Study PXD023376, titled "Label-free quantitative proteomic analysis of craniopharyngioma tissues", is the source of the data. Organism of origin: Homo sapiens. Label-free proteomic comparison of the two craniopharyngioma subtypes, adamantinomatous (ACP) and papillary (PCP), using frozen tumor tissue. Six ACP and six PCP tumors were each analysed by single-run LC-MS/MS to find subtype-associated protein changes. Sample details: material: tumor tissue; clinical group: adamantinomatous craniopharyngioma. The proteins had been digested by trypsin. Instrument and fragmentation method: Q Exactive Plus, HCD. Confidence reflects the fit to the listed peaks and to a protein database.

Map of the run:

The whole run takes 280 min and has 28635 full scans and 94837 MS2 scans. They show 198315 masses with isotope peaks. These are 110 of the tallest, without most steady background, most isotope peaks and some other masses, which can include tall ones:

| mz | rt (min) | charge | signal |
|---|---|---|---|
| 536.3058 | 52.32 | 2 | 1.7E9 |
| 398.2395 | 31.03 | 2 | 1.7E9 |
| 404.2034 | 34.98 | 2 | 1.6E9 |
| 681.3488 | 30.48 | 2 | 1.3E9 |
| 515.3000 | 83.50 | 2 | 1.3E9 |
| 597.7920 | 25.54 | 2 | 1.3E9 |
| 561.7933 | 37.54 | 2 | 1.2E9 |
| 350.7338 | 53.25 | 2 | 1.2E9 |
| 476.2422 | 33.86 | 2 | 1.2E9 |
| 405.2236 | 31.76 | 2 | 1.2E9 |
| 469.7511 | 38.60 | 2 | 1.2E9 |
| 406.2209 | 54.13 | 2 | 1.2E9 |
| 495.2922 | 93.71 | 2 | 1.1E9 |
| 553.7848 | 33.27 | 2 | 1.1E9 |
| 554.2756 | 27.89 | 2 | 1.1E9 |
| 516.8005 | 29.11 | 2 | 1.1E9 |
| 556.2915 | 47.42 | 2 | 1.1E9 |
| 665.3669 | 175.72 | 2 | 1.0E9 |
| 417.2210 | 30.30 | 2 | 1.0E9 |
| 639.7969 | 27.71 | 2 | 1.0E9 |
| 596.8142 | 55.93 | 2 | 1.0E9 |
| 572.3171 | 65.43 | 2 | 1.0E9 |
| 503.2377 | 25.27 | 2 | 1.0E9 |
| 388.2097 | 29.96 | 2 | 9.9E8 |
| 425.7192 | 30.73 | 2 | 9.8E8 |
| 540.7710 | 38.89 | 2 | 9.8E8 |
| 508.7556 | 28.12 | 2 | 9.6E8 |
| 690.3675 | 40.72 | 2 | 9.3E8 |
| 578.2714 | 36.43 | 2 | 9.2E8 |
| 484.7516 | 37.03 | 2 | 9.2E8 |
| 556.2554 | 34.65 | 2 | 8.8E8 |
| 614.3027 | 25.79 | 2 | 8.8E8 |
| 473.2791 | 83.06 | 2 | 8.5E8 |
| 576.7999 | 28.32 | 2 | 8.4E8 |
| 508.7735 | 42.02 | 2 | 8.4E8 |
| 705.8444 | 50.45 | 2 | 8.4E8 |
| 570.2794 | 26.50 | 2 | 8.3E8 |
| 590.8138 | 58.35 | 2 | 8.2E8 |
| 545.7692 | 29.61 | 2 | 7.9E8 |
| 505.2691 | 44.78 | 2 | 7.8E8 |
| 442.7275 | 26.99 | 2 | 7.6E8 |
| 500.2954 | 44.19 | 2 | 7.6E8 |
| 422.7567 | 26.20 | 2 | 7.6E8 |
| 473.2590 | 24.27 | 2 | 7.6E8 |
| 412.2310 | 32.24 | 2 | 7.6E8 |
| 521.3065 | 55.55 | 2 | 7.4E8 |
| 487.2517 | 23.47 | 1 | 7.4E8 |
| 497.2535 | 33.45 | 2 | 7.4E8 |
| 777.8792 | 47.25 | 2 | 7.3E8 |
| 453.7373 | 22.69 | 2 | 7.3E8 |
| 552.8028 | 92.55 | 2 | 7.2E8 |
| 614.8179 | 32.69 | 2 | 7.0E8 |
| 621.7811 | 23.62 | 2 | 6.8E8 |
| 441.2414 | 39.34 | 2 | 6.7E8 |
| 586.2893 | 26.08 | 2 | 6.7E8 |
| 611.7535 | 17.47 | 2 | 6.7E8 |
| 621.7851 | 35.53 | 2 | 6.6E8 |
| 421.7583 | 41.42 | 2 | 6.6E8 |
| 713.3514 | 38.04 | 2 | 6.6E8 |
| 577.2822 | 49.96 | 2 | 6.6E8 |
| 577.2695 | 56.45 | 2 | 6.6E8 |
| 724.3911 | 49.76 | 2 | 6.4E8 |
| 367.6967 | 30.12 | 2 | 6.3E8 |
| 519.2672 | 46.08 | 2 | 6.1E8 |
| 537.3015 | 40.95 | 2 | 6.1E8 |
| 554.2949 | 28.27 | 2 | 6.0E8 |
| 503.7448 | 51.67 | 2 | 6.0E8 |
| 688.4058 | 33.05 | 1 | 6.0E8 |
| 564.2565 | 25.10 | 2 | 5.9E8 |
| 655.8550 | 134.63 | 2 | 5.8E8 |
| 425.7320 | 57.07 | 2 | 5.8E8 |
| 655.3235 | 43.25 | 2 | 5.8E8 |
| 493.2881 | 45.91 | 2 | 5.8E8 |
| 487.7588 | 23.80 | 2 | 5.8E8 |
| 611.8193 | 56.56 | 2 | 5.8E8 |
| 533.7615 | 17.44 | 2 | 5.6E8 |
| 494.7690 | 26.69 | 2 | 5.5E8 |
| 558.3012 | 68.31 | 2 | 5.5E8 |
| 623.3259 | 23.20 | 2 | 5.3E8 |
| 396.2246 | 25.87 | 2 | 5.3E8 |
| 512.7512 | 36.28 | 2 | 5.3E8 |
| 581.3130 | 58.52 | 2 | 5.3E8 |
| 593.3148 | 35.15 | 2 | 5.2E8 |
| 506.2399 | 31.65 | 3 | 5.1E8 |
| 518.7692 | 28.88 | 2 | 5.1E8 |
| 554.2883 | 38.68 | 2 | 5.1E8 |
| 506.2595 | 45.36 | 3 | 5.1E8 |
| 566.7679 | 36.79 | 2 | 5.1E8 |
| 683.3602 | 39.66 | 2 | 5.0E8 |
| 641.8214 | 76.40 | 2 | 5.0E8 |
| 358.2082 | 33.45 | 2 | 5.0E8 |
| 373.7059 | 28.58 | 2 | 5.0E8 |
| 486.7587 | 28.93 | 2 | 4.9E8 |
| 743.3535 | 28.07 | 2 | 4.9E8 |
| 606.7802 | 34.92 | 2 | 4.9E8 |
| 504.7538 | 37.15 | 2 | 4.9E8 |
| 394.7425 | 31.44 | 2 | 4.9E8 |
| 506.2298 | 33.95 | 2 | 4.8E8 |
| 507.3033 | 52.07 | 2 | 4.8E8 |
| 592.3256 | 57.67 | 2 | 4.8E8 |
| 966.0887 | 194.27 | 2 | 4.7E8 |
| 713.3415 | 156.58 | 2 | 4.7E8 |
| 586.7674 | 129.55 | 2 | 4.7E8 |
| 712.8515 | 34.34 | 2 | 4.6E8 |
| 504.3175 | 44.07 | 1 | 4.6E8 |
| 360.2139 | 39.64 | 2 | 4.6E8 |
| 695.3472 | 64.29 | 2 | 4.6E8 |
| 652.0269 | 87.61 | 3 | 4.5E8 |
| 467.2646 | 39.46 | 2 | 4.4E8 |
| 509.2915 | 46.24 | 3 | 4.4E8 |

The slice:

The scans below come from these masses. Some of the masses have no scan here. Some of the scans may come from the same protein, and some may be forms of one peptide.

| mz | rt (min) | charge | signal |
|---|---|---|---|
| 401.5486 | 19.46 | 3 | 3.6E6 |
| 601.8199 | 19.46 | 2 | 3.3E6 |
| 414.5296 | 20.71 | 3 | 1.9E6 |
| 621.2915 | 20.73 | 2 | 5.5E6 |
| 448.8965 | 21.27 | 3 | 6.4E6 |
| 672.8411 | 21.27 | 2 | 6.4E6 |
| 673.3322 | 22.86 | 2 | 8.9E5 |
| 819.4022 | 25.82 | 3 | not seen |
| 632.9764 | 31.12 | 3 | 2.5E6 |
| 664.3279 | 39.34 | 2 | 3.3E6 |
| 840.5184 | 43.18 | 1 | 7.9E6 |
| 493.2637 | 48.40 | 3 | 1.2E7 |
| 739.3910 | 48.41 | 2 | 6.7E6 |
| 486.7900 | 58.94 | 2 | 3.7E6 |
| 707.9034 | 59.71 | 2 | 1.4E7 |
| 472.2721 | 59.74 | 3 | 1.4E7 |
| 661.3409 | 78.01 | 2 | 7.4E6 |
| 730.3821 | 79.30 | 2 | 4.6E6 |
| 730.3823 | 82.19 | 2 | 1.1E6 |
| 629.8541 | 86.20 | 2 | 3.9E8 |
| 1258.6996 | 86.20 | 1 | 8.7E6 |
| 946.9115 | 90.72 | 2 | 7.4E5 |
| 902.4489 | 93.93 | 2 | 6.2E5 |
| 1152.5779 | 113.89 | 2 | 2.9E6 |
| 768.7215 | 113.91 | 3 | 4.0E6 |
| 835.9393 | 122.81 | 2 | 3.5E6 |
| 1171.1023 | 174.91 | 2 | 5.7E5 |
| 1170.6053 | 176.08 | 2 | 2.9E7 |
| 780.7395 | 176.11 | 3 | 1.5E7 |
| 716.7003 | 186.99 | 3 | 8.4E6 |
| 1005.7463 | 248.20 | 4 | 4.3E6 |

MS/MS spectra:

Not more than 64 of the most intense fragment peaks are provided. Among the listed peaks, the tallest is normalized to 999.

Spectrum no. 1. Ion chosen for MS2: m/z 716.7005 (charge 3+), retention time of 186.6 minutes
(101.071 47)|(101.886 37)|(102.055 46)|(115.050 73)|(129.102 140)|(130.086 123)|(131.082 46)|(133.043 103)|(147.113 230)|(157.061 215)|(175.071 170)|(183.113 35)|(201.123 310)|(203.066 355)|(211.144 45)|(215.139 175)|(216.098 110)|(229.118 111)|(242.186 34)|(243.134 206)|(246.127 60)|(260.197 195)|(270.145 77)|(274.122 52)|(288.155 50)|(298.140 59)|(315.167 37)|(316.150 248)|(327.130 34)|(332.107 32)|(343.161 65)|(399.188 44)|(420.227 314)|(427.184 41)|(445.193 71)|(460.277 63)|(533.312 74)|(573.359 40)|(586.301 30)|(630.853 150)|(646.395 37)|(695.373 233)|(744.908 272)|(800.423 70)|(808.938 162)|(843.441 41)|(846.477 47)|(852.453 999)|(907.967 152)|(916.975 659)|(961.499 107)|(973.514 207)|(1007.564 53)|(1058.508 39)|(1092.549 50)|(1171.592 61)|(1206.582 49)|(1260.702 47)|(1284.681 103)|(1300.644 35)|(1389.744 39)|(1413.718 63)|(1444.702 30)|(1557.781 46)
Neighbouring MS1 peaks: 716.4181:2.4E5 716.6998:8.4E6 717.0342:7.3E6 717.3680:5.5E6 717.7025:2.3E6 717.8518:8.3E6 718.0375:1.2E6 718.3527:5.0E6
Identified fragments: 147.113 -> y_1; 260.197 -> y_2; 420.227 -> y_3; 533.312 -> y_4; 646.395 -> y_5; 1260.702 -> y_10; 630.853 -> y_10 2+; 1389.744 -> y_11; 695.373 -> y_11 2+; 744.908 -> y_12 2+; 808.938 -> y_13 2+; 852.453 -> y_14 2+; 916.975 -> y_15 2+; 973.514 -> y_16 2+; 203.066 -> b_2; 316.150 -> b_3; 445.193 -> b_4; 129.102 -> y_1-H2O; 130.086 -> y_1-NH3; 242.186 -> y_2-H2O; 800.423 -> y_13-NH3 2+; 843.441 -> y_14-H2O 2+; 907.967 -> y_15-H2O 2+; 298.140 -> b_3-H2O; 427.184 -> b_4-H2O; 175.071 -> a_2; 288.155 -> a_3; 183.113 -> internal-SL-H2O; 201.123 -> internal-SL; 215.139 -> internal-LE-CO; 216.098 -> internal-SQ; 229.118 -> internal-DL; 243.134 -> internal-LE; 246.127 -> internal-IC(+57.02)-CO; 274.122 -> internal-IC(+57.02); 315.167 -> internal-SQV; 101.071 -> imm(Q); 102.055 -> imm(E); 133.043 -> imm(C(cam))
Best match: SDLESQVESLREELIC(+57.02)LK
Est. probability: 99%
From: Keratin, type I cuticular Ha4 (KRT34, O76011) (or a close relative)

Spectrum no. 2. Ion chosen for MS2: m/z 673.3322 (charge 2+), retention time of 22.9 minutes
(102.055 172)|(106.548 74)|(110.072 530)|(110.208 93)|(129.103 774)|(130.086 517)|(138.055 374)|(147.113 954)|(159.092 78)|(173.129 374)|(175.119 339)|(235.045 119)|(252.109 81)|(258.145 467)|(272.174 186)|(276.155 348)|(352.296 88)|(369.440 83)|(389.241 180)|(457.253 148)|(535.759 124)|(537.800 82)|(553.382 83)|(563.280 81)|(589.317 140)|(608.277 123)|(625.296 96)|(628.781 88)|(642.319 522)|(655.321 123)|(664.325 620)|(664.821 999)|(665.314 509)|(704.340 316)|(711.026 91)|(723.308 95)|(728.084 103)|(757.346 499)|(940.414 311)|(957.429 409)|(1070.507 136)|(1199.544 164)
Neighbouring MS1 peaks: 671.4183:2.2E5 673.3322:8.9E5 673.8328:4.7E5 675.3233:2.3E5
Identified fragments: 147.113 -> y_1; 276.155 -> y_2; 389.241 -> y_3; 589.317 -> y_5; 704.340 -> y_6; 642.319 -> b_5; 757.346 -> b_6; 957.429 -> b_8; 1070.507 -> b_9; 535.759 -> b_9 2+; 1199.544 -> b_10; 129.103 -> y_1-H2O; 130.086 -> y_1-NH3; 258.145 -> y_2-H2O; 625.296 -> b_5-NH3; 664.325 -> precursor-H2O 2+; 664.821 -> precursor-NH3 2+; 102.055 -> imm(E)
Best match: QLERDN(+0.98)AELEK
Est. probability: 98%
From: Keratin, type I cuticular Ha4 (KRT34, O76011) (or a close relative)

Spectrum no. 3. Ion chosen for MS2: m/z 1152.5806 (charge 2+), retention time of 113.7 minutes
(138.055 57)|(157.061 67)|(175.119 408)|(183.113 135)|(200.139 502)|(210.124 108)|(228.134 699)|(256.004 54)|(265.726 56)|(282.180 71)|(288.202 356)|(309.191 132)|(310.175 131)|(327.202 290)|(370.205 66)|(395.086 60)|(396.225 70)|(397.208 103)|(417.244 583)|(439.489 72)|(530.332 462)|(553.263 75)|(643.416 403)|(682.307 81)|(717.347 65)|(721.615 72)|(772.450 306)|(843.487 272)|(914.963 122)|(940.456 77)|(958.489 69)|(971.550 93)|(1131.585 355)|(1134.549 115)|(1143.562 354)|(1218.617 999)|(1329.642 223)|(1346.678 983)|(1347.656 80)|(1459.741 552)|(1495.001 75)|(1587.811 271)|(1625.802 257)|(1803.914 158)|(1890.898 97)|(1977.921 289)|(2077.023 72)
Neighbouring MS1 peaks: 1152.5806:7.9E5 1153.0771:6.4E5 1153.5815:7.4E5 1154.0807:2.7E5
Identified fragments: 175.119 -> y_1; 288.202 -> y_2; 417.244 -> y_3; 530.332 -> y_4; 643.416 -> y_5; 772.450 -> y_6; 843.487 -> y_7; 971.550 -> y_8; 1131.585 -> y_9; 1218.617 -> y_10; 1346.678 -> y_11; 1459.741 -> y_12; 1587.811 -> y_13; 1803.914 -> y_15; 1890.898 -> y_16; 1977.921 -> y_17; 2077.023 -> y_18; 228.134 -> b_2; 327.202 -> b_3; 717.347 -> b_7; 958.489 -> b_9; 1329.642 -> y_11-NH3; 210.124 -> b_2-H2O; 309.191 -> b_3-H2O; 310.175 -> b_3-NH3; 396.225 -> b_4-H2O; 397.208 -> b_4-NH3; 940.456 -> b_9-H2O; 200.139 -> a_2; 1143.562 -> precursor-H2O 2+; 370.205 -> internal-QLQ
Best match: QVVSSSEQLQSC(+57.02)QAEIIELR
Est. probability: 99%
From: Keratin, type I cuticular Ha4 (KRT34, O76011) (or a close relative)

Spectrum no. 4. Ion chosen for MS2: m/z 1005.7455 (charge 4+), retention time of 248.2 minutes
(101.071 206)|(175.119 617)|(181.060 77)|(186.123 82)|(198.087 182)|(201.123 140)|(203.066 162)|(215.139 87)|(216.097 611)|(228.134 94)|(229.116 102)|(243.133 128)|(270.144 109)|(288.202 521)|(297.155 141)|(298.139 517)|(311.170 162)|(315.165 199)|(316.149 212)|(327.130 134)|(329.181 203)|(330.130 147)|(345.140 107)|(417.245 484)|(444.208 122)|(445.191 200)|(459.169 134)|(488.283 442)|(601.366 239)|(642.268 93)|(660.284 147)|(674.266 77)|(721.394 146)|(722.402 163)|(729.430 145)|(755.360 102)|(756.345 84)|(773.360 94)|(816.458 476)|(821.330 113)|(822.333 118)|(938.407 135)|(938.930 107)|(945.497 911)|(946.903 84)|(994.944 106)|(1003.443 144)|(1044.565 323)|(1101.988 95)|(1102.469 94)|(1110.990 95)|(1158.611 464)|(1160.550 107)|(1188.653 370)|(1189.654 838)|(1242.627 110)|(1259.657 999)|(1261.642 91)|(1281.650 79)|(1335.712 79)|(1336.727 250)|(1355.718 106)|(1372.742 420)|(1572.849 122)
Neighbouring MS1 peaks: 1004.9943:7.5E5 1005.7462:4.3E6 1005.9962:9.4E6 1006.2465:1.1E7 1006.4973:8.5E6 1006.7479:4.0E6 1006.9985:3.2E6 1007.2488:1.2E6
Identified fragments: 175.119 -> y_1; 288.202 -> y_2; 417.245 -> y_3; 488.283 -> y_4; 601.366 -> y_5; 729.430 -> y_6; 816.458 -> y_7; 945.497 -> y_8; 1044.565 -> y_9; 1158.611 -> y_10; 1259.657 -> y_11; 1372.742 -> y_12; 1572.849 -> y_14; 203.066 -> b_2; 316.149 -> b_3; 445.191 -> b_4; 660.284 -> b_6; 773.360 -> b_7; 1003.443 -> b_9; 946.903 -> b_17 2+; 1110.990 -> b_20 2+; 1160.550 -> b_21 2+; 1242.627 -> y_11-NH3; 1355.718 -> y_12-NH3; 298.139 -> b_3-H2O; 642.268 -> b_6-H2O; 755.360 -> b_7-H2O; 756.345 -> b_7-NH3; 938.407 -> b_17-NH3 2+; 994.944 -> b_18-NH3 2+; 1101.988 -> b_20-H2O 2+; 1102.469 -> b_20-NH3 2+; 198.087 -> internal-NT-H2O; 201.123 -> internal-SL; 215.139 -> internal-TL; 216.097 -> internal-NT; 228.134 -> internal-QV; 229.116 -> internal-VE; 243.133 -> internal-LE; 297.155 -> internal-SQV-H2O; 311.170 -> internal-NTL-H2O; 315.165 -> internal-SQV; 327.130 -> internal-ENT-H2O; 329.181 -> internal-NTL; 345.140 -> internal-ENT; 444.208 -> internal-SLEN; 101.071 -> imm(Q)
Best match: DSLENTLTESEAHYSSQLSQVQSLITNVESQLAEIR
Est. probability: 99%
From: Keratin, type I cuticular Ha4 (KRT34, O76011) (or a close relative)

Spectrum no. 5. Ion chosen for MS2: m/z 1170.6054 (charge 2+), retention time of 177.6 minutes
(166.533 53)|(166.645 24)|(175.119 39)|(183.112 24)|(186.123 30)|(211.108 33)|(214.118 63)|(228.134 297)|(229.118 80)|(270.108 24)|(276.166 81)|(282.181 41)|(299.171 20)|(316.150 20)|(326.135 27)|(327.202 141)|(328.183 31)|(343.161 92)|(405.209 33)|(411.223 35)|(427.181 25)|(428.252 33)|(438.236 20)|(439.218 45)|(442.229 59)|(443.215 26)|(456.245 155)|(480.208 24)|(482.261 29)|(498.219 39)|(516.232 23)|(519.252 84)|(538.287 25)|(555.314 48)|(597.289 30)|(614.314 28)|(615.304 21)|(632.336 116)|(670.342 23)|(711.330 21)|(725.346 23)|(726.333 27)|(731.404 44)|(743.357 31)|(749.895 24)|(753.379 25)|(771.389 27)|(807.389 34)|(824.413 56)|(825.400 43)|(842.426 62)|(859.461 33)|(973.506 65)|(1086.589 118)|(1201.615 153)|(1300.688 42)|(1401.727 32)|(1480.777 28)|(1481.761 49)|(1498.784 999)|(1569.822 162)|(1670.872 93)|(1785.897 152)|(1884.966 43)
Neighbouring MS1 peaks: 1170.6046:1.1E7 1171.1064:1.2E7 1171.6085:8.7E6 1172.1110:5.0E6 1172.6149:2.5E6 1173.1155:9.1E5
Identified fragments: 175.119 -> y_1; 276.166 -> y_2; 405.209 -> y_3; 519.252 -> y_4; 632.336 -> y_5; 731.404 -> y_6; 859.461 -> y_7; 973.506 -> y_8; 1086.589 -> y_9; 1201.615 -> y_10; 1300.688 -> y_11; 1401.727 -> y_12; 1498.784 -> y_13; 749.895 -> y_13 2+; 1569.822 -> y_14; 1670.872 -> y_15; 1785.897 -> y_16; 1884.966 -> y_17; 228.134 -> b_2; 327.202 -> b_3; 456.245 -> b_4; 555.314 -> b_5; 670.342 -> b_6; 771.389 -> b_7; 842.426 -> b_8; 615.304 -> y_5-NH3; 1480.777 -> y_13-H2O; 211.108 -> b_2-NH3; 438.236 -> b_4-H2O; 439.218 -> b_4-NH3; 538.287 -> b_5-NH3; 753.379 -> b_7-H2O; 824.413 -> b_8-H2O; 825.400 -> b_8-NH3; 428.252 -> a_4; 186.123 -> internal-NV-CO; 214.118 -> internal-NV; 229.118 -> internal-VE; 316.150 -> internal-VDT; 343.161 -> internal-NVE; 442.229 -> internal-NVEV; 443.215 -> internal-VEVD
Best match: LNVEVDTAPTVDLNQVLNETR
Est. probability: 98%
From: Keratin, type I cuticular Ha4 (KRT34, O76011) (or a close relative)

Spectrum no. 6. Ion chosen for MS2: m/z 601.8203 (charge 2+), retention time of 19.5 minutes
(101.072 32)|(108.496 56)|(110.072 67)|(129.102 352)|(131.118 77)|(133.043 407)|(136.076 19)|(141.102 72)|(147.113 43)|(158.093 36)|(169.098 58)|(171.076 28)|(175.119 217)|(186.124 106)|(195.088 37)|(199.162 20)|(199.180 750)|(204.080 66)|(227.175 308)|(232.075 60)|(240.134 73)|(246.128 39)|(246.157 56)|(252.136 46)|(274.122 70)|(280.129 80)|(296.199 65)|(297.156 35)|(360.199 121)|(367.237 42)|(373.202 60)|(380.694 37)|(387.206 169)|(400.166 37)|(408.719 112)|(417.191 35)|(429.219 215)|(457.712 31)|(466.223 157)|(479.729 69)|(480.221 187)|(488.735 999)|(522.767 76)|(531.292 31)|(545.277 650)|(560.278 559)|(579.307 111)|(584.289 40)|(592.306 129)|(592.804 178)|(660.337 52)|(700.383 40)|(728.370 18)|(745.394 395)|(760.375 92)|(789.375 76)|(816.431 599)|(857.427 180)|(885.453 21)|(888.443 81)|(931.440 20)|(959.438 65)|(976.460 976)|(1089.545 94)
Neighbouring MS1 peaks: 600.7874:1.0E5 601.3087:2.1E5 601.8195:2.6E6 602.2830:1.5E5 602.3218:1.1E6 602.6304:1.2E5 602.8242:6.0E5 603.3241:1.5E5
Identified fragments: 175.119 -> y_1; 246.157 -> y_2; 360.199 -> y_3; 560.278 -> y_5; 745.394 -> y_6; 373.202 -> y_6 2+; 816.431 -> y_7; 408.719 -> y_7 2+; 976.460 -> y_8; 488.735 -> y_8 2+; 1089.545 -> y_9; 545.277 -> y_9 2+; 227.175 -> b_2; 387.206 -> b_3; 158.093 -> y_1-NH3; 728.370 -> y_6-NH3; 959.438 -> y_8-NH3; 479.729 -> y_8-H2O 2+; 480.221 -> y_8-NH3 2+; 199.180 -> a_2; 204.080 -> internal-C(+57.02)A-CO; 232.075 -> internal-C(+57.02)A; 246.128 -> internal-LC(+57.02)-CO; 274.122 -> internal-LC(+57.02); 417.191 -> internal-C(+57.02)AK(+57.02); 133.043 -> imm(C(cam))
Best match: ILC(+57.02)AK(+57.02)AENAR
Est. probability: 90%
From: Keratin, type I cuticular Ha4 (KRT34, O76011) (or a close relative)

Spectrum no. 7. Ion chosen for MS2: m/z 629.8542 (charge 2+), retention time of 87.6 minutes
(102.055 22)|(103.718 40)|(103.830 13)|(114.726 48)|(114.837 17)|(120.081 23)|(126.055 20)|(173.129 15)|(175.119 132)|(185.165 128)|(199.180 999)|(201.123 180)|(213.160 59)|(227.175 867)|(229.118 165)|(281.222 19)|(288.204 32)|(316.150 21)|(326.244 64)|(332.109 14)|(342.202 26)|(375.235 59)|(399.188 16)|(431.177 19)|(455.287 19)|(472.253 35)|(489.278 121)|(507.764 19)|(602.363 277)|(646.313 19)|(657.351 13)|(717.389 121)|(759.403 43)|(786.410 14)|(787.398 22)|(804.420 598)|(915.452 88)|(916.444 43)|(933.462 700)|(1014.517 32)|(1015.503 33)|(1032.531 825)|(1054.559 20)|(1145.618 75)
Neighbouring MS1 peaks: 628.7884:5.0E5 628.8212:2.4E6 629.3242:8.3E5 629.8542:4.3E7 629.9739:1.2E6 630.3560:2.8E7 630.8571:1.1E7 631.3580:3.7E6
Identified fragments: 175.119 -> y_1; 288.204 -> y_2; 375.235 -> y_3; 489.278 -> y_4; 602.363 -> y_5; 717.389 -> y_6; 804.420 -> y_7; 933.462 -> y_8; 1032.531 -> y_9; 1145.618 -> y_10; 227.175 -> b_2; 326.244 -> b_3; 455.287 -> b_4; 657.351 -> b_6; 472.253 -> y_4-NH3; 786.410 -> y_7-H2O; 787.398 -> y_7-NH3; 915.452 -> y_8-H2O; 916.444 -> y_8-NH3; 1014.517 -> y_9-H2O; 1015.503 -> y_9-NH3; 507.764 -> y_9-H2O 2+; 199.180 -> a_2; 173.129 -> internal-SI-CO; 185.165 -> internal-LV-CO; 201.123 -> internal-SI; 213.160 -> internal-LV; 229.118 -> internal-VE; 316.150 -> internal-VES; 332.109 -> internal-ESD; 342.202 -> internal-LVE; 431.177 -> internal-VESD; 102.055 -> imm(E)
Best match: LLVESDINSIR
Est. probability: 99%
From: Keratin, type I cuticular Ha4 (KRT34, O76011) (or a close relative)

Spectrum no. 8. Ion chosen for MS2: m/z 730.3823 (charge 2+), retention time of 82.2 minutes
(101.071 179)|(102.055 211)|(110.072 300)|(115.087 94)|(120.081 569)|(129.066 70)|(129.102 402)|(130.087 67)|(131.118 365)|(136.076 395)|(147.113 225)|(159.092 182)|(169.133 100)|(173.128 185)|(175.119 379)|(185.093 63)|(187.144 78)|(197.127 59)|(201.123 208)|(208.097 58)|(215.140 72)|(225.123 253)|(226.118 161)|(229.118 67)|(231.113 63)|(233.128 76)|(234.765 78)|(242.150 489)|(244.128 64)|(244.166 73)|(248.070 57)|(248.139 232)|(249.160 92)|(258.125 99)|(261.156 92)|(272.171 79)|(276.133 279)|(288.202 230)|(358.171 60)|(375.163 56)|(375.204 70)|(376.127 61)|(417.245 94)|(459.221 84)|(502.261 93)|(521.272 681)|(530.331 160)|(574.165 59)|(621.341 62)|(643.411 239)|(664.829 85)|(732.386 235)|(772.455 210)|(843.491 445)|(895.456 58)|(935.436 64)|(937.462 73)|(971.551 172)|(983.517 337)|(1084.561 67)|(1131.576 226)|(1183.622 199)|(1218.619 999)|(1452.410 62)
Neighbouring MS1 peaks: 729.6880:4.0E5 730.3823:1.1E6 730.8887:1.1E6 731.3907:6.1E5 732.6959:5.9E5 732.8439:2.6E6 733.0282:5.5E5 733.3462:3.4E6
Compared with scan 3, this peptide measures about 844.40 Da lighter. Recurring here: that scan's y_3, y_4, y_5, y_6, y_7, y_8, y_9 and y_10.
Identified fragments: 175.119 -> y_1; 288.202 -> y_2; 417.245 -> y_3; 530.331 -> y_4; 643.411 -> y_5; 772.455 -> y_6; 843.491 -> y_7; 971.551 -> y_8; 1131.576 -> y_9; 1218.619 -> y_10; 242.150 -> b_2; 664.829 -> y_11-H2O 2+; 225.123 -> b_2-NH3; 376.127 -> internal-QSC(+57.02); 101.071 -> imm(Q); 102.055 -> imm(E)
Best match: LQSC(+57.02)QAEIIELR
Est. probability: 99%
From: Keratin, type I cuticular Ha4 (KRT34, O76011) (or a close relative)

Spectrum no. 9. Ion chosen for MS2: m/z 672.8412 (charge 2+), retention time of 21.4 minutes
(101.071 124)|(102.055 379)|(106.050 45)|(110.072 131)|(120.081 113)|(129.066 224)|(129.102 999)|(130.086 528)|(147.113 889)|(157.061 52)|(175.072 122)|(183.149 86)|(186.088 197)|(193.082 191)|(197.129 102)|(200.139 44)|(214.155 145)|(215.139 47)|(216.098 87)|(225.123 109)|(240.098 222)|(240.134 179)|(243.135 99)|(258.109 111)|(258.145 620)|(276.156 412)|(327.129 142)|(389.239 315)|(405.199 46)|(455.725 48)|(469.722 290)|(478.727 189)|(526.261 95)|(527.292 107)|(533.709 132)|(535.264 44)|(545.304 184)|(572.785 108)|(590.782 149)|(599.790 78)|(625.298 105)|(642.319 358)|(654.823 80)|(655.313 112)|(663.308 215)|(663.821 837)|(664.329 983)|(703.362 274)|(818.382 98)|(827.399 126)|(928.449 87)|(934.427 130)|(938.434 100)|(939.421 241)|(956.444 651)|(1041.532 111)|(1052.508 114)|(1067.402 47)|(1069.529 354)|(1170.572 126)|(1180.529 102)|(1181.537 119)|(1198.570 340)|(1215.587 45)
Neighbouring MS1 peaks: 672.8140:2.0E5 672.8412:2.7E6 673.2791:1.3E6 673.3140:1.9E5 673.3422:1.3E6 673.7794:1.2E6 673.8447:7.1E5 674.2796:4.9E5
Against scan 2, the neutral mass is about 0.98 Da lighter. Shared peaks include scan 2's b_5, y_1, y_2 and y_3. Shifted by that mass, divided by the ion's charge: scan 2's b_8 to 956.444, b_9 to 1069.529, b_9 2+ to 535.264, b_10 to 1198.570, y_6 to 703.362.
Identified fragments: 147.113 -> y_1; 276.156 -> y_2; 389.239 -> y_3; 703.362 -> y_6; 818.382 -> y_7; 527.292 -> b_4; 642.319 -> b_5; 827.399 -> b_7; 956.444 -> b_8; 478.727 -> b_8 2+; 1069.529 -> b_9; 535.264 -> b_9 2+; 1198.570 -> b_10; 599.790 -> b_10 2+; 129.102 -> y_1-H2O; 130.086 -> y_1-NH3; 258.145 -> y_2-H2O; 225.123 -> b_2-NH3; 625.298 -> b_5-NH3; 405.199 -> b_7-H2O 2+; 938.434 -> b_8-H2O; 939.421 -> b_8-NH3; 469.722 -> b_8-H2O 2+; 1052.508 -> b_9-NH3; 526.261 -> b_9-H2O 2+; 1181.537 -> b_10-NH3; 590.782 -> b_10-H2O 2+; 101.071 -> a_1; 214.155 -> a_2; 928.449 -> a_8; 1041.532 -> a_9; 1170.572 -> a_10; 664.329 -> precursor-NH3 2+; 186.088 -> internal-NA; 215.139 -> internal-LE-CO; 243.135 -> internal-LE; 102.055 -> imm(E)
Best match: QLERDNAELEK
Est. probability: 99%
From: Keratin, type I cuticular Ha4 (KRT34, O76011) (or a close relative)

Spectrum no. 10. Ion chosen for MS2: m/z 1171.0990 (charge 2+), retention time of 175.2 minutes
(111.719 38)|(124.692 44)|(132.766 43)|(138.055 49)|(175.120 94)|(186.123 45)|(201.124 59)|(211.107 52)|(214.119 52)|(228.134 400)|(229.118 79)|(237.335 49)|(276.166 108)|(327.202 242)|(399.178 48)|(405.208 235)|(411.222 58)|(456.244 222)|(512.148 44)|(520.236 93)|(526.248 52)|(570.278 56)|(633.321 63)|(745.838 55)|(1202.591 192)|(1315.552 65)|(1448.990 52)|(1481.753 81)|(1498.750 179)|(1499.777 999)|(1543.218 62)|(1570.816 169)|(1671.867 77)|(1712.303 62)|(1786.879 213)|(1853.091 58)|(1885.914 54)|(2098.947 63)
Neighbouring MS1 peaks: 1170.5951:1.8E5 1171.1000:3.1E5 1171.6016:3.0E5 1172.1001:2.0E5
Relative to scan 5, this peptide measures about 0.99 Da heavier. The peaks in common include that scan's b_2, b_3, b_4, y_1, y_2 and y_3. Shifted by that mass: scan 5's y_4 to 520.236, y_5 to 633.321, y_10 to 1202.591, y_13 to 1499.777, y_14 to 1570.816.
Identified fragments: 175.120 -> y_1; 276.166 -> y_2; 405.208 -> y_3; 520.236 -> y_4; 633.321 -> y_5; 1202.591 -> y_10; 1499.777 -> y_13; 1570.816 -> y_14; 1671.867 -> y_15; 1786.879 -> y_16; 228.134 -> b_2; 327.202 -> b_3; 456.244 -> b_4; 1481.753 -> b_14; 211.107 -> b_2-NH3; 186.123 -> internal-NV-CO; 201.124 -> internal-TV; 214.119 -> internal-NV; 229.118 -> internal-VE
Best match: LNVEVDTAPTVDLNQVLN(+0.98)ETR
Est. probability: 99%
From: Keratin, type I cuticular Ha4 (KRT34, O76011) (or a close relative)

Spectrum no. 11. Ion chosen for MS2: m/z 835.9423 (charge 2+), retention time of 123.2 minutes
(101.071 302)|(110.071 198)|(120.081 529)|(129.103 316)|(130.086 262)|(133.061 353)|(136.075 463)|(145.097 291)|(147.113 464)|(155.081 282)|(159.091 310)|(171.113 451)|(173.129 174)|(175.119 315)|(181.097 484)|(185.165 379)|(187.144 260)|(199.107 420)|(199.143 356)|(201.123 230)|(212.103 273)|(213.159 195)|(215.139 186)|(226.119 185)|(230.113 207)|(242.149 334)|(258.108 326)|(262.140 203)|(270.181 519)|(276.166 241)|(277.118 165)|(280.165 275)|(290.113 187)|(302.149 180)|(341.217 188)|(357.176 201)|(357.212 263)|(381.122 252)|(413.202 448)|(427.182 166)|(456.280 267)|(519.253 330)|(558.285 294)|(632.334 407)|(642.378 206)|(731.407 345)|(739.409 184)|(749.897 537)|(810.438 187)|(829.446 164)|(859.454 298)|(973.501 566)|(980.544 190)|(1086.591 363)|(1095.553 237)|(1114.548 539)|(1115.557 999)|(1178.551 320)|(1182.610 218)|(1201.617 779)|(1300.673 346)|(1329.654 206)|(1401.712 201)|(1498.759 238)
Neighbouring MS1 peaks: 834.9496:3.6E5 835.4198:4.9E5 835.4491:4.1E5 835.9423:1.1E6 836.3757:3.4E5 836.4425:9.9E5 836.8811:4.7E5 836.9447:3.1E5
Against scan 5, the neutral mass is about 669.33 Da lighter. Recurring here: scan 5's y_5, y_6, y_7, y_8, y_9, y_10, y_11 and y_13 2+.
Identified fragments: 175.119 -> y_1; 276.166 -> y_2; 519.253 -> y_4; 632.334 -> y_5; 731.407 -> y_6; 859.454 -> y_7; 973.501 -> y_8; 1086.591 -> y_9; 1201.617 -> y_10; 1300.673 -> y_11; 749.897 -> y_13 2+; 155.081 -> b_2-H2O; 145.097 -> a_2; 242.149 -> a_3; 341.217 -> internal-QVL; 357.176 -> internal-LNE; 413.202 -> internal-PTVD; 101.071 -> imm(Q)
Best match: TAPTVDLNQVLNETR
Est. probability: 99%
From: Keratin, type I cuticular Ha4 (KRT34, O76011) (or a close relative)

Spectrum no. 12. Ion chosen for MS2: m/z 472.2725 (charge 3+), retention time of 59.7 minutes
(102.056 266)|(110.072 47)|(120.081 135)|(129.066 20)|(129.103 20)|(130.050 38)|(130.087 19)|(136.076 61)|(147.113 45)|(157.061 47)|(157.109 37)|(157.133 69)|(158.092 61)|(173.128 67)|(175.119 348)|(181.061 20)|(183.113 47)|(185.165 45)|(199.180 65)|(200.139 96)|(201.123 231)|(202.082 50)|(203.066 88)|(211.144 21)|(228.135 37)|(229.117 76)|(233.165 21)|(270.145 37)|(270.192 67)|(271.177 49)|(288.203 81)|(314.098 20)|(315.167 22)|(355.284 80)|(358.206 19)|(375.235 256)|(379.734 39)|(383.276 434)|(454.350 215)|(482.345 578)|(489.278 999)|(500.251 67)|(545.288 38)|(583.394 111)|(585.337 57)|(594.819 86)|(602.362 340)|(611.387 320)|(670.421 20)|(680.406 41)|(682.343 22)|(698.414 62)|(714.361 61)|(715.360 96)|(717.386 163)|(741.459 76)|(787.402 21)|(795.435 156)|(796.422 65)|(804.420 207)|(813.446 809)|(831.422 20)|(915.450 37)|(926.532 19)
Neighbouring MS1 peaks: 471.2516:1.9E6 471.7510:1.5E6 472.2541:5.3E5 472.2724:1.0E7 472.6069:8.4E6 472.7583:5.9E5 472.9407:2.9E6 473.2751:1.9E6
Relative to scan 7, the neutral mass is about 156.10 Da heavier. The peaks in common include that scan's y_1, y_2, y_3, y_4, y_5, y_6 and y_7. Moved by the same mass: scan 7's b_2 to 383.276 (b_3 here), b_3 to 482.345 (b_4 here), b_4 to 611.387 (b_5 here), b_6 to 813.446 (b_7 here).
Identified fragments: 175.119 -> y_1; 288.203 -> y_2; 375.235 -> y_3; 489.278 -> y_4; 602.362 -> y_5; 717.386 -> y_6; 804.420 -> y_7; 270.192 -> b_2; 383.276 -> b_3; 482.345 -> b_4; 611.387 -> b_5; 698.414 -> b_6; 813.446 -> b_7; 926.532 -> b_8; 157.109 -> y_1-H2O; 158.092 -> y_1-NH3; 271.177 -> y_2-NH3; 358.206 -> y_3-NH3; 585.337 -> y_5-NH3; 915.450 -> y_8-H2O; 233.165 -> b_4-NH3 2+; 680.406 -> b_6-H2O; 795.435 -> b_7-H2O; 796.422 -> b_7-NH3; 355.284 -> a_3; 454.350 -> a_4; 583.394 -> a_5; 670.421 -> a_6; 173.128 -> internal-SI-CO; 183.113 -> internal-SI-H2O; 200.139 -> internal-IN-CO; 201.123 -> internal-SI; 202.082 -> internal-NS; 203.066 -> internal-SD; 228.135 -> internal-IN; 229.117 -> internal-VE; 315.167 -> internal-INS; 102.056 -> imm(E)
Best match: RLLVESDINSIR
Est. probability: 99%
From: Keratin, type I cuticular Ha4 (KRT34, O76011) (or a close relative)

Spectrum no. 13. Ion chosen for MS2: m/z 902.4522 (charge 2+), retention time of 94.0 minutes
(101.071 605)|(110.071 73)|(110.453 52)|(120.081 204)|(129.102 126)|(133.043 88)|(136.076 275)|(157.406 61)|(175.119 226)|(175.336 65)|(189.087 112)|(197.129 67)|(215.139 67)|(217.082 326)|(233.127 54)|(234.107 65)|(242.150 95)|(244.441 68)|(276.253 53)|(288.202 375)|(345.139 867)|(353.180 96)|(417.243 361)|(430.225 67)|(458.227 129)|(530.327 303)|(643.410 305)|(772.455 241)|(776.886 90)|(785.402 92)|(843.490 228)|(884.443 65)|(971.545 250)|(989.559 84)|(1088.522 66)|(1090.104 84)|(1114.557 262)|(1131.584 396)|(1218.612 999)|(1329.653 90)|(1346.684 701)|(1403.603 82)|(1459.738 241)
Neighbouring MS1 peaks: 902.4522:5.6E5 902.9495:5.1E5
Compared with scan 8, this peptide measures about 344.14 Da heavier. Recurring here: that scan's y_3, y_4, y_5, y_6, y_7, y_8, y_9 and y_10.
Identified fragments: 175.119 -> y_1; 288.202 -> y_2; 417.243 -> y_3; 530.327 -> y_4; 643.410 -> y_5; 772.455 -> y_6; 843.490 -> y_7; 971.545 -> y_8; 1131.584 -> y_9; 1218.612 -> y_10; 1346.684 -> y_11; 1459.738 -> y_12; 217.082 -> b_2; 345.139 -> b_3; 458.227 -> b_4; 1114.557 -> y_9-NH3; 1329.653 -> y_11-NH3; 785.402 -> y_13-H2O 2+; 189.087 -> a_2; 242.150 -> internal-QL; 101.071 -> imm(Q); 133.043 -> imm(C(cam))
Best match: SEQLQSC(+57.02)QAEIIELR
Est. probability: 99%
From: Keratin, type I cuticular Ha4 (KRT34, O76011) (or a close relative)

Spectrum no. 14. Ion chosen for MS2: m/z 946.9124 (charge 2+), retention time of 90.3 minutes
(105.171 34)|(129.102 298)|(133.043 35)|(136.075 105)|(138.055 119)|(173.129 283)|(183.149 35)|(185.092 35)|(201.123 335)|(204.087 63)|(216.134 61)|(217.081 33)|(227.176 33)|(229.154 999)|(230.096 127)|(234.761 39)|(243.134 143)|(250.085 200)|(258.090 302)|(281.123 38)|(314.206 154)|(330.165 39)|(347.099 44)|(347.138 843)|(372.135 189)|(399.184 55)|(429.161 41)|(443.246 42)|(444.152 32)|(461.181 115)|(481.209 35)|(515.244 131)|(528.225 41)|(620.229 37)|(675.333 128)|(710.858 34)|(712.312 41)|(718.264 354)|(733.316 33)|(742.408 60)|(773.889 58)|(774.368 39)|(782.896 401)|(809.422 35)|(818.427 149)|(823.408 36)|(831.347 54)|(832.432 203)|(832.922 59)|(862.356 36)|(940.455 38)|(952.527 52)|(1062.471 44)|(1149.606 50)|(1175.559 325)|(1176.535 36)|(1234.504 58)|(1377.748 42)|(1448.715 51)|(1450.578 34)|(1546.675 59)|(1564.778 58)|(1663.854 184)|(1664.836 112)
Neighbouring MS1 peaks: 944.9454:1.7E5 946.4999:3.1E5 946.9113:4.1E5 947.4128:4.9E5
Identified fragments: 250.085 -> y_2; 347.138 -> y_3; 461.181 -> y_4; 718.264 -> y_6; 831.347 -> y_7; 1234.504 -> y_10; 1450.578 -> y_12; 201.123 -> b_2; 314.206 -> b_3; 443.246 -> b_4; 1062.471 -> b_9; 1175.559 -> b_10; 1546.675 -> b_13; 444.152 -> y_4-NH3; 173.129 -> a_2; 330.165 -> internal-LES; 372.135 -> internal-PC(+57.02)N; 133.043 -> imm(C(cam))
Best match: SLLESEDC(+57.02)KLPC(+57.02)NPC(+57.02)A
Est. probability: 99%
From: Keratin, type I cuticular Ha4 (KRT34, O76011) (or a close relative)

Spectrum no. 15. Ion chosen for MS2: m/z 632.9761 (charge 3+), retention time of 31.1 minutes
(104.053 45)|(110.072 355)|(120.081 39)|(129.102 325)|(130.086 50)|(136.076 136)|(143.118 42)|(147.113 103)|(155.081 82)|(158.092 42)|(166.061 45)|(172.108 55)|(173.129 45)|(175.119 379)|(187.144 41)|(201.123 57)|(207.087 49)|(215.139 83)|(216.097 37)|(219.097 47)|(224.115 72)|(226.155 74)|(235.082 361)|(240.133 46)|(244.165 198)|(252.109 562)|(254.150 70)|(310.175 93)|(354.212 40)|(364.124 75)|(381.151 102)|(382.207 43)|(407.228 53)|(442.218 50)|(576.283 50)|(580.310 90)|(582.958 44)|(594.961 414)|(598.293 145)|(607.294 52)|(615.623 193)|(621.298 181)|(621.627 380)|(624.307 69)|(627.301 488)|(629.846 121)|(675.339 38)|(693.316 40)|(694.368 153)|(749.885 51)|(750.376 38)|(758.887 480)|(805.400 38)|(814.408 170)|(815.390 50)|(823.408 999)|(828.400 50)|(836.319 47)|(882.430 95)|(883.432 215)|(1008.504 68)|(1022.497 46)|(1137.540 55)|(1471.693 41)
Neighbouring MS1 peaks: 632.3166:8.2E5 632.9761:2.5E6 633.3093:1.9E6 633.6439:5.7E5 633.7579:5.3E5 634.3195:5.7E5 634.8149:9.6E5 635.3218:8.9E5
Identified fragments: 175.119 -> y_1; 675.339 -> y_6; 580.310 -> y_10 2+; 629.846 -> y_11 2+; 694.368 -> y_12 2+; 758.887 -> y_13 2+; 823.408 -> y_14 2+; 594.961 -> y_15 3+; 252.109 -> b_2; 381.151 -> b_3; 158.092 -> y_1-NH3; 814.408 -> y_7-NH3; 749.885 -> y_13-H2O 2+; 750.376 -> y_13-NH3 2+; 883.432 -> y_15-NH3 2+; 235.082 -> b_2-NH3; 364.124 -> b_3-NH3; 224.115 -> a_2; 627.301 -> precursor-NH3 3+; 187.144 -> internal-TL-CO; 215.139 -> internal-TL; 216.097 -> internal-NT; 110.072 -> imm(H)
Best match: NHEEEVNTLRSQLGDR
Est. probability: 90%
From: Keratin, type I cuticular Ha4 (KRT34, O76011) (or a close relative)

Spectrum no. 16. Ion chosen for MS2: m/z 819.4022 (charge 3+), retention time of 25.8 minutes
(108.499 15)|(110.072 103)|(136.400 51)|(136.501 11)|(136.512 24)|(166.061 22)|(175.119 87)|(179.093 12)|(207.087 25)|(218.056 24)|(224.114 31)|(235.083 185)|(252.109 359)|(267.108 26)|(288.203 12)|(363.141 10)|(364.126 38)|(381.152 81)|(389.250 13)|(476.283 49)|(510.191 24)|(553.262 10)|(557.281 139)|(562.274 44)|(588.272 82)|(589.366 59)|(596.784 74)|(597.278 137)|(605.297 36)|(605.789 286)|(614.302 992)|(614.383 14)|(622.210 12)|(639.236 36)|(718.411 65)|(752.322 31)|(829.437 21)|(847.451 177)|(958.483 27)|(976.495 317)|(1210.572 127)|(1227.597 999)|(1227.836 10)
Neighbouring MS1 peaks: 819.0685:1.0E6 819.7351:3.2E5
Identified fragments: none
Best match: unidentified

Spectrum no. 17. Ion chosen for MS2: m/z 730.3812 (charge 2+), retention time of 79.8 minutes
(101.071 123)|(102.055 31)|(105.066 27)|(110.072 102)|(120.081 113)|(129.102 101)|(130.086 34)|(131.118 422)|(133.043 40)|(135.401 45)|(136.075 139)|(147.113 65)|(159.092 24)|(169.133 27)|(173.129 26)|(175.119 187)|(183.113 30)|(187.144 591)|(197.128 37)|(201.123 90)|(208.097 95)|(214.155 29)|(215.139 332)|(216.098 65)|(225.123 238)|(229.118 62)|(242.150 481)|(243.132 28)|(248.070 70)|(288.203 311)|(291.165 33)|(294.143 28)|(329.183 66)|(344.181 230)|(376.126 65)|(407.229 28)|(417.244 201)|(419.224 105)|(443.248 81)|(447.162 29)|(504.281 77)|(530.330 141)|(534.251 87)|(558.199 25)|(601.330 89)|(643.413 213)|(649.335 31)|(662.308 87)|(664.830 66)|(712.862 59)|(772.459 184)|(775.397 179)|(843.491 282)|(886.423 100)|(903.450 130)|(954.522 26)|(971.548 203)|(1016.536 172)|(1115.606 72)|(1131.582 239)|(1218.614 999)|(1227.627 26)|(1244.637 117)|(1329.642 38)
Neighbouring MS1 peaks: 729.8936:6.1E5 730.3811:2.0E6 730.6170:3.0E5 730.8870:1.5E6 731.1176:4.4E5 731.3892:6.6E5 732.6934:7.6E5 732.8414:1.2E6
The same precursor as scan 8, but 2 min earlier. Recurring here: scan 8's y_3, y_4, y_5, y_6, y_7, y_8, y_9 and y_10.
Identified fragments: 175.119 -> y_1; 288.203 -> y_2; 417.244 -> y_3; 530.330 -> y_4; 643.413 -> y_5; 772.459 -> y_6; 843.491 -> y_7; 971.548 -> y_8; 1131.582 -> y_9; 1218.614 -> y_10; 242.150 -> b_2; 329.183 -> b_3; 954.522 -> y_8-NH3; 1329.642 -> y_11-NH3; 664.830 -> y_11-H2O 2+; 225.123 -> b_2-NH3; 214.155 -> a_2; 215.139 -> internal-EI-CO; 216.098 -> internal-QS; 243.132 -> internal-EI; 248.070 -> internal-SC(+57.02); 376.126 -> internal-QSC(+57.02); 447.162 -> internal-SC(+57.02)QA; 101.071 -> imm(Q); 102.055 -> imm(E); 133.043 -> imm(C(cam))
Best match: LQSC(+57.02)QAEIIELR
Est. probability: 99%
From: Keratin, type I cuticular Ha4 (KRT34, O76011) (or a close relative)

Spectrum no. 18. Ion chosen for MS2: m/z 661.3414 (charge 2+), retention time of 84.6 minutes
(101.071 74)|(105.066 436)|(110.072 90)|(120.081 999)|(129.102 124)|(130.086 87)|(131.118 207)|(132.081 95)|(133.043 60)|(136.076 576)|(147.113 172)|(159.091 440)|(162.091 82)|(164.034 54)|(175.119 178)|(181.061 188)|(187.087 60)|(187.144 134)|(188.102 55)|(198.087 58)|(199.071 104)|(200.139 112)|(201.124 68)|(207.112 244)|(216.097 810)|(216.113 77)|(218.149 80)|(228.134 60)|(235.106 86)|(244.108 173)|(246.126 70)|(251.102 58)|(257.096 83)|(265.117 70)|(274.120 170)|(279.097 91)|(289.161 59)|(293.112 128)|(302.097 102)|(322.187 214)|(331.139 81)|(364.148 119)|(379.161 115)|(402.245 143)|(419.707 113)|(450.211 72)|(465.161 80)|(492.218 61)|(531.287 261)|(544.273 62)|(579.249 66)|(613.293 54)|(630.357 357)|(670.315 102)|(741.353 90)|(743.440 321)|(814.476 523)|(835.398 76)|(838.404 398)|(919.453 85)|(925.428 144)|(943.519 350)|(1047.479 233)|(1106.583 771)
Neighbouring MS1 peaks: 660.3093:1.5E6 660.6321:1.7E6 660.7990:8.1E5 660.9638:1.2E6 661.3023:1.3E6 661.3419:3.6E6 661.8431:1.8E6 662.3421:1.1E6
Identified fragments: 175.119 -> y_1; 289.161 -> y_2; 402.245 -> y_3; 531.287 -> y_4; 630.357 -> y_5; 743.440 -> y_6; 814.476 -> y_7; 943.519 -> y_8; 1106.583 -> y_9; 216.097 -> b_2; 379.161 -> b_3; 198.087 -> b_2-H2O; 199.071 -> b_2-NH3; 188.102 -> a_2; 200.139 -> internal-IN-CO; 228.134 -> internal-IN; 265.117 -> internal-YE-CO; 293.112 -> internal-YE; 364.148 -> internal-YEA; 101.071 -> imm(Q); 136.076 -> imm(Y)
Best match: SQYEALVEINR
Est. probability: 99%
From: Keratin, type I cuticular Ha4 (KRT34, O76011) (or a close relative)

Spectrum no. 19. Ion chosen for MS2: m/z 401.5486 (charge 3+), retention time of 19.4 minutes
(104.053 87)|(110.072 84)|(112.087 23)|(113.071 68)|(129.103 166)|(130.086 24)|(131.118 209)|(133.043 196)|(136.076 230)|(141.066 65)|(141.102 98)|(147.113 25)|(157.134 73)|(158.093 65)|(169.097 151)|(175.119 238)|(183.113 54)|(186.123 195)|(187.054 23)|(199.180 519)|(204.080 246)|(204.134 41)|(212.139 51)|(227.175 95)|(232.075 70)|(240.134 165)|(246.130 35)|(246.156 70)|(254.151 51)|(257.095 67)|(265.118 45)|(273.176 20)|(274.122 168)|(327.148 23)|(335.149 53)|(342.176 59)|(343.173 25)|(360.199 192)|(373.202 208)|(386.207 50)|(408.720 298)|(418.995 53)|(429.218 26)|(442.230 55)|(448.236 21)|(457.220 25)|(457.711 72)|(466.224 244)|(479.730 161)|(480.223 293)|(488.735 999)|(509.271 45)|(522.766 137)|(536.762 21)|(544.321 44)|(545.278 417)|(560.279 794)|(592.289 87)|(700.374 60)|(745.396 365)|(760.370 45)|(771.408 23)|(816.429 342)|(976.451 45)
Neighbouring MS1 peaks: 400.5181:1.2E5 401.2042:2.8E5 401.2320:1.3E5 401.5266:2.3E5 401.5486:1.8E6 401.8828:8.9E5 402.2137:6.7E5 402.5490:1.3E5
Same neutral mass as scan 6, in a different charge state and at about the same time. Shared peaks include that scan's y_3, y_5, y_6, y_6 2+, y_7, y_7 2+, y_8 2+ and y_9 2+.
Identified fragments: 175.119 -> y_1; 246.156 -> y_2; 360.199 -> y_3; 560.279 -> y_5; 745.396 -> y_6; 373.202 -> y_6 2+; 816.429 -> y_7; 408.720 -> y_7 2+; 488.735 -> y_8 2+; 545.278 -> y_9 2+; 227.175 -> b_2; 158.093 -> y_1-NH3; 343.173 -> y_3-NH3; 479.730 -> y_8-H2O 2+; 480.223 -> y_8-NH3 2+; 536.762 -> y_9-NH3 2+; 199.180 -> a_2; 204.080 -> internal-C(+57.02)A-CO; 232.075 -> internal-C(+57.02)A; 274.122 -> internal-LC(+57.02); 112.087 -> imm(R-NH3); 133.043 -> imm(C(cam))
Best match: ILC(+57.02)AK(+57.02)AENAR
Est. probability: 90%
From: Keratin, type I cuticular Ha4 (KRT34, O76011) (or a close relative)

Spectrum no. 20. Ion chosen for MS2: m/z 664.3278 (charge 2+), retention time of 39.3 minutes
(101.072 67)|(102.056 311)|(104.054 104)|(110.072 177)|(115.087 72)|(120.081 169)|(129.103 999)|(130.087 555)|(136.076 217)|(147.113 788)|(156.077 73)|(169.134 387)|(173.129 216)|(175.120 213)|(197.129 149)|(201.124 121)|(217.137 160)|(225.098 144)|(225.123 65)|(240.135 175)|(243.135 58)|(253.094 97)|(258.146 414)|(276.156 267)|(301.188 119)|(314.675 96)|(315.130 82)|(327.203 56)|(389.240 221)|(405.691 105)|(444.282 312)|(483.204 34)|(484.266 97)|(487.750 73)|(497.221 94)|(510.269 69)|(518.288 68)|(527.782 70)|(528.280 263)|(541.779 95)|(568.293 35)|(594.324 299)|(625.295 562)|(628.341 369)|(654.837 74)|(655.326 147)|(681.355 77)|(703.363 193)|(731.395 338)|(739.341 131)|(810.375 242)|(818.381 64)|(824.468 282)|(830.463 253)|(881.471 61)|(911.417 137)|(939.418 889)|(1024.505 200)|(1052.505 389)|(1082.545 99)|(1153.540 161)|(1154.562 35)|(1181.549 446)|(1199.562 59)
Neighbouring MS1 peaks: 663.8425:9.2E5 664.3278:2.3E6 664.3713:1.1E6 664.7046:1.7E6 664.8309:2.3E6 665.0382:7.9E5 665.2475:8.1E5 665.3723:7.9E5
Relative to scan 9, this peptide measures about 17.03 Da lighter. Recurring here: scan 9's y_1, y_2, y_3 and y_6. Shifted by that mass: that scan's b_4 to 510.269, b_5 to 625.295, b_7 to 810.375, b_8 to 939.418, b_9 to 1052.505.
Identified fragments: 147.113 -> y_1; 276.156 -> y_2; 389.240 -> y_3; 518.288 -> y_4; 703.363 -> y_6; 487.750 -> y_8 2+; 225.123 -> b_2; 510.269 -> b_4; 625.295 -> b_5; 739.341 -> b_6; 810.375 -> b_7; 405.691 -> b_7 2+; 939.418 -> b_8; 1052.505 -> b_9; 1181.549 -> b_10; 129.103 -> y_1-H2O; 130.087 -> y_1-NH3; 258.146 -> y_2-H2O; 197.129 -> a_2; 1024.505 -> a_9; 655.326 -> precursor-H2O 2+; 243.135 -> internal-LE; 315.130 -> internal-NAE; 101.072 -> imm(Q); 102.056 -> imm(E)
Best match: (-17.03)-QLERDNAELEK
Est. probability: 99%
From: Keratin, type I cuticular Ha4 (KRT34, O76011) (or a close relative)
Looks chimeric with: LMDHVGTEPSIK/2 at m/z 663.84, with 444.282 -> y_4; 497.221 -> b_4; 731.395 -> y_7; 830.463 -> y_8; 1082.545 -> y_10

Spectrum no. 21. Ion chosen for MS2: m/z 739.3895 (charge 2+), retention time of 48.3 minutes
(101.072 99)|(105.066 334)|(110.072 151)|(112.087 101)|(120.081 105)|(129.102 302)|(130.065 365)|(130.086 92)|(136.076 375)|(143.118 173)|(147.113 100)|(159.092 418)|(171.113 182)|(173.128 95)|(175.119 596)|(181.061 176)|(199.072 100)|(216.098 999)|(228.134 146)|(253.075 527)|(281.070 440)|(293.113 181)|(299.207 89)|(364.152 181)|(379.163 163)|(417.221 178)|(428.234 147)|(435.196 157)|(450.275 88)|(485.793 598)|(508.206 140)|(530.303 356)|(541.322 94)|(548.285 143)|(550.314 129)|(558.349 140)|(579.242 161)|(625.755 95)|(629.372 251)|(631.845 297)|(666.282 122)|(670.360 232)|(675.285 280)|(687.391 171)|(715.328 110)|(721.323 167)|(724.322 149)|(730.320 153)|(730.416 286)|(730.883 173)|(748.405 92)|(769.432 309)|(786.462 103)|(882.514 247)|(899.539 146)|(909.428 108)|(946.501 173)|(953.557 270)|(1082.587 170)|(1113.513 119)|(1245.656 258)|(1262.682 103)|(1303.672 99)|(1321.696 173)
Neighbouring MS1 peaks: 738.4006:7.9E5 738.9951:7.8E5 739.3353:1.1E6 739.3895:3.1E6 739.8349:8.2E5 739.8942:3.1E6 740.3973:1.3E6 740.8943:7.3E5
Relative to scan 18, this peptide measures about 156.10 Da heavier. The peaks in common include scan 18's b_2, b_3 and y_1. Shifted by that mass: that scan's y_3 to 558.349 (y_4 here), y_4 to 687.391 (y_5 here), y_5 to 786.462 (y_6 here), y_6 to 899.539 (y_7 here), y_9 to 1262.682 (y_10 here).
Identified fragments: 175.119 -> y_1; 558.349 -> y_4; 687.391 -> y_5; 786.462 -> y_6; 899.539 -> y_7; 450.275 -> y_7 2+; 485.793 -> y_8 2+; 550.314 -> y_9 2+; 1262.682 -> y_10; 631.845 -> y_10 2+; 216.098 -> b_2; 379.163 -> b_3; 508.206 -> b_4; 579.242 -> b_5; 1303.672 -> b_11; 428.234 -> y_3-NH3; 541.322 -> y_4-NH3; 670.360 -> y_5-NH3; 769.432 -> y_6-NH3; 882.514 -> y_7-NH3; 953.557 -> y_8-NH3; 1082.587 -> y_9-NH3; 1245.656 -> y_10-NH3; 199.072 -> b_2-NH3; 730.883 -> precursor-NH3 2+; 228.134 -> internal-IN; 293.113 -> internal-YE; 364.152 -> internal-YEA; 101.072 -> imm(Q); 112.087 -> imm(R-NH3); 136.076 -> imm(Y)
Best match: SQYEALVEINRR
Est. probability: 99%
From: Keratin, type I cuticular Ha4 (KRT34, O76011) (or a close relative)

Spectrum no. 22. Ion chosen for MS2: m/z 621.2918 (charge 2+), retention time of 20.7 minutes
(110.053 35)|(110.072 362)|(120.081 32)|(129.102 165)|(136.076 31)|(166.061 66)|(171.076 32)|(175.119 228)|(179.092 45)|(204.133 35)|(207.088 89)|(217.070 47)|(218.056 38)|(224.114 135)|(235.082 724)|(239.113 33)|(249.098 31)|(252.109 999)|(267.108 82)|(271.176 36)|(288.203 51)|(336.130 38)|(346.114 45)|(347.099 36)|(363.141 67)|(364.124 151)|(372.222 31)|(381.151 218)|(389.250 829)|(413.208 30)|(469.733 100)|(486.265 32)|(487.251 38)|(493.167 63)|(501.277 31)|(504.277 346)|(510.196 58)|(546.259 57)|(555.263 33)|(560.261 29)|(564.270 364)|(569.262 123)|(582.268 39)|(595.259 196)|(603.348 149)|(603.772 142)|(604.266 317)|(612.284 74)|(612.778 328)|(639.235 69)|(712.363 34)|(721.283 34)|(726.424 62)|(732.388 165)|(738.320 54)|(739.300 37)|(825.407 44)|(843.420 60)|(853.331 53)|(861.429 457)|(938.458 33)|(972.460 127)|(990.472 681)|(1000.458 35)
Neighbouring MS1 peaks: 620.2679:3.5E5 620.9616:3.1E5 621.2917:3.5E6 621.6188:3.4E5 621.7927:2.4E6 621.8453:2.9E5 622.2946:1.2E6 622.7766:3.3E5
Compared with scan 15, this peptide measures about 655.34 Da lighter. Shared peaks include scan 15's b_2, b_3 and y_1.
Identified fragments: 175.119 -> y_1; 288.203 -> y_2; 389.250 -> y_3; 504.277 -> y_4; 603.348 -> y_5; 732.388 -> y_6; 861.429 -> y_7; 990.472 -> y_8; 564.270 -> y_9 2+; 252.109 -> b_2; 381.151 -> b_3; 510.196 -> b_4; 639.235 -> b_5; 853.331 -> b_7; 271.176 -> y_2-NH3; 372.222 -> y_3-NH3; 486.265 -> y_4-H2O; 487.251 -> y_4-NH3; 843.420 -> y_7-H2O; 972.460 -> y_8-H2O; 555.263 -> y_9-H2O 2+; 235.082 -> b_2-NH3; 363.141 -> b_3-H2O; 364.124 -> b_3-NH3; 493.167 -> b_4-NH3; 721.283 -> b_6-NH3; 224.114 -> a_2; 612.284 -> precursor-H2O 2+; 612.778 -> precursor-NH3 2+; 239.113 -> internal-HE-CO; 249.098 -> internal-HE-H2O; 267.108 -> internal-HE; 110.072 -> imm(H)
Best match: NHEEEVN(+0.98)TLR
Est. probability: 99%
From: Keratin, type I cuticular Ha4 (KRT34, O76011) (or a close relative)

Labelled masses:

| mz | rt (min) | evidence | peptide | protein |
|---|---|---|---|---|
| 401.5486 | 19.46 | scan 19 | ILC(+57.02)AK(+57.02)AENAR | KRT34 (or a close relative) |
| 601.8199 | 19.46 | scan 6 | ILC(+57.02)AK(+57.02)AENAR | KRT34 (or a close relative) |
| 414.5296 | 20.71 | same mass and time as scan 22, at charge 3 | NHEEEVN(+0.98)TLR | KRT34 (or a close relative) |
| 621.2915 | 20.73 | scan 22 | NHEEEVN(+0.98)TLR | KRT34 (or a close relative) |
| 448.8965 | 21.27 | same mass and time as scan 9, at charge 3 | QLERDNAELEK | KRT34 (or a close relative) |
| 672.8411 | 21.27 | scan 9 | QLERDNAELEK | KRT34 (or a close relative) |
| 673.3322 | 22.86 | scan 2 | QLERDN(+0.98)AELEK | KRT34 (or a close relative) |
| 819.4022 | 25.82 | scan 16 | unknown | - |
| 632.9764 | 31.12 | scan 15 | NHEEEVNTLRSQLGDR | KRT34 (or a close relative) |
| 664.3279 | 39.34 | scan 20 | (-17.03)-QLERDNAELEK | KRT34 (or a close relative) |
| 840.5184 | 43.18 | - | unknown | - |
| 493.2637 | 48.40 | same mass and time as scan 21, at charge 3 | SQYEALVEINRR | KRT34 (or a close relative) |
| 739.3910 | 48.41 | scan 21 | SQYEALVEINRR | KRT34 (or a close relative) |
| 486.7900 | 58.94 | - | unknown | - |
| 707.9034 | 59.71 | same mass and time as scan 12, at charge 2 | RLLVESDINSIR | KRT34 (or a close relative) |
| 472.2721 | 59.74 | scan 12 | RLLVESDINSIR | KRT34 (or a close relative) |
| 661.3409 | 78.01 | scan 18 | SQYEALVEINR | KRT34 (or a close relative) |
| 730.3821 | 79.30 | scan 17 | LQSC(+57.02)QAEIIELR | KRT34 (or a close relative) |
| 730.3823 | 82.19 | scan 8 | LQSC(+57.02)QAEIIELR | KRT34 (or a close relative) |
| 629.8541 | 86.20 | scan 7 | LLVESDINSIR | KRT34 (or a close relative) |
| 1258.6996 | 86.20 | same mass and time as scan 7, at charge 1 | LLVESDINSIR | KRT34 (or a close relative) |
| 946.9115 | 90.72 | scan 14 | SLLESEDC(+57.02)KLPC(+57.02)NPC(+57.02)A | KRT34 (or a close relative) |
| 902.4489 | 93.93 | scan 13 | SEQLQSC(+57.02)QAEIIELR | KRT34 (or a close relative) |
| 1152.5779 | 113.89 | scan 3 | QVVSSSEQLQSC(+57.02)QAEIIELR | KRT34 (or a close relative) |
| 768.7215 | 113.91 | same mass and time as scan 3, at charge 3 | QVVSSSEQLQSC(+57.02)QAEIIELR | KRT34 (or a close relative) |
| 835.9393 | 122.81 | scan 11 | TAPTVDLNQVLNETR | KRT34 (or a close relative) |
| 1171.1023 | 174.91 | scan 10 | LNVEVDTAPTVDLNQVLN(+0.98)ETR | KRT34 (or a close relative) |
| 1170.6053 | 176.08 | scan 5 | LNVEVDTAPTVDLNQVLNETR | KRT34 (or a close relative) |
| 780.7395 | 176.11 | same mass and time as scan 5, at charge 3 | LNVEVDTAPTVDLNQVLNETR | KRT34 (or a close relative) |
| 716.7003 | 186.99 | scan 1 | SDLESQVESLREELIC(+57.02)LK | KRT34 (or a close relative) |
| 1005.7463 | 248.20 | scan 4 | DSLENTLTESEAHYSSQLSQVQSLITNVESQLAEIR | KRT34 (or a close relative) |

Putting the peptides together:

- Scans 1, 2, 3, 4, 5, 6, 7, 8, 9, 10, 11, 12, 13, 14, 15, 17, 18, 19, 20, 21 and 22: 16 peptides of Keratin, type I cuticular Ha4 (KRT34, O76011). These scans cover residues 76-86, 117-126, 152-163, 174-191, 193-241, 257-276, 294-329 and 358-373 of its 394 residues. 3 of the peptides could also come from a close relative.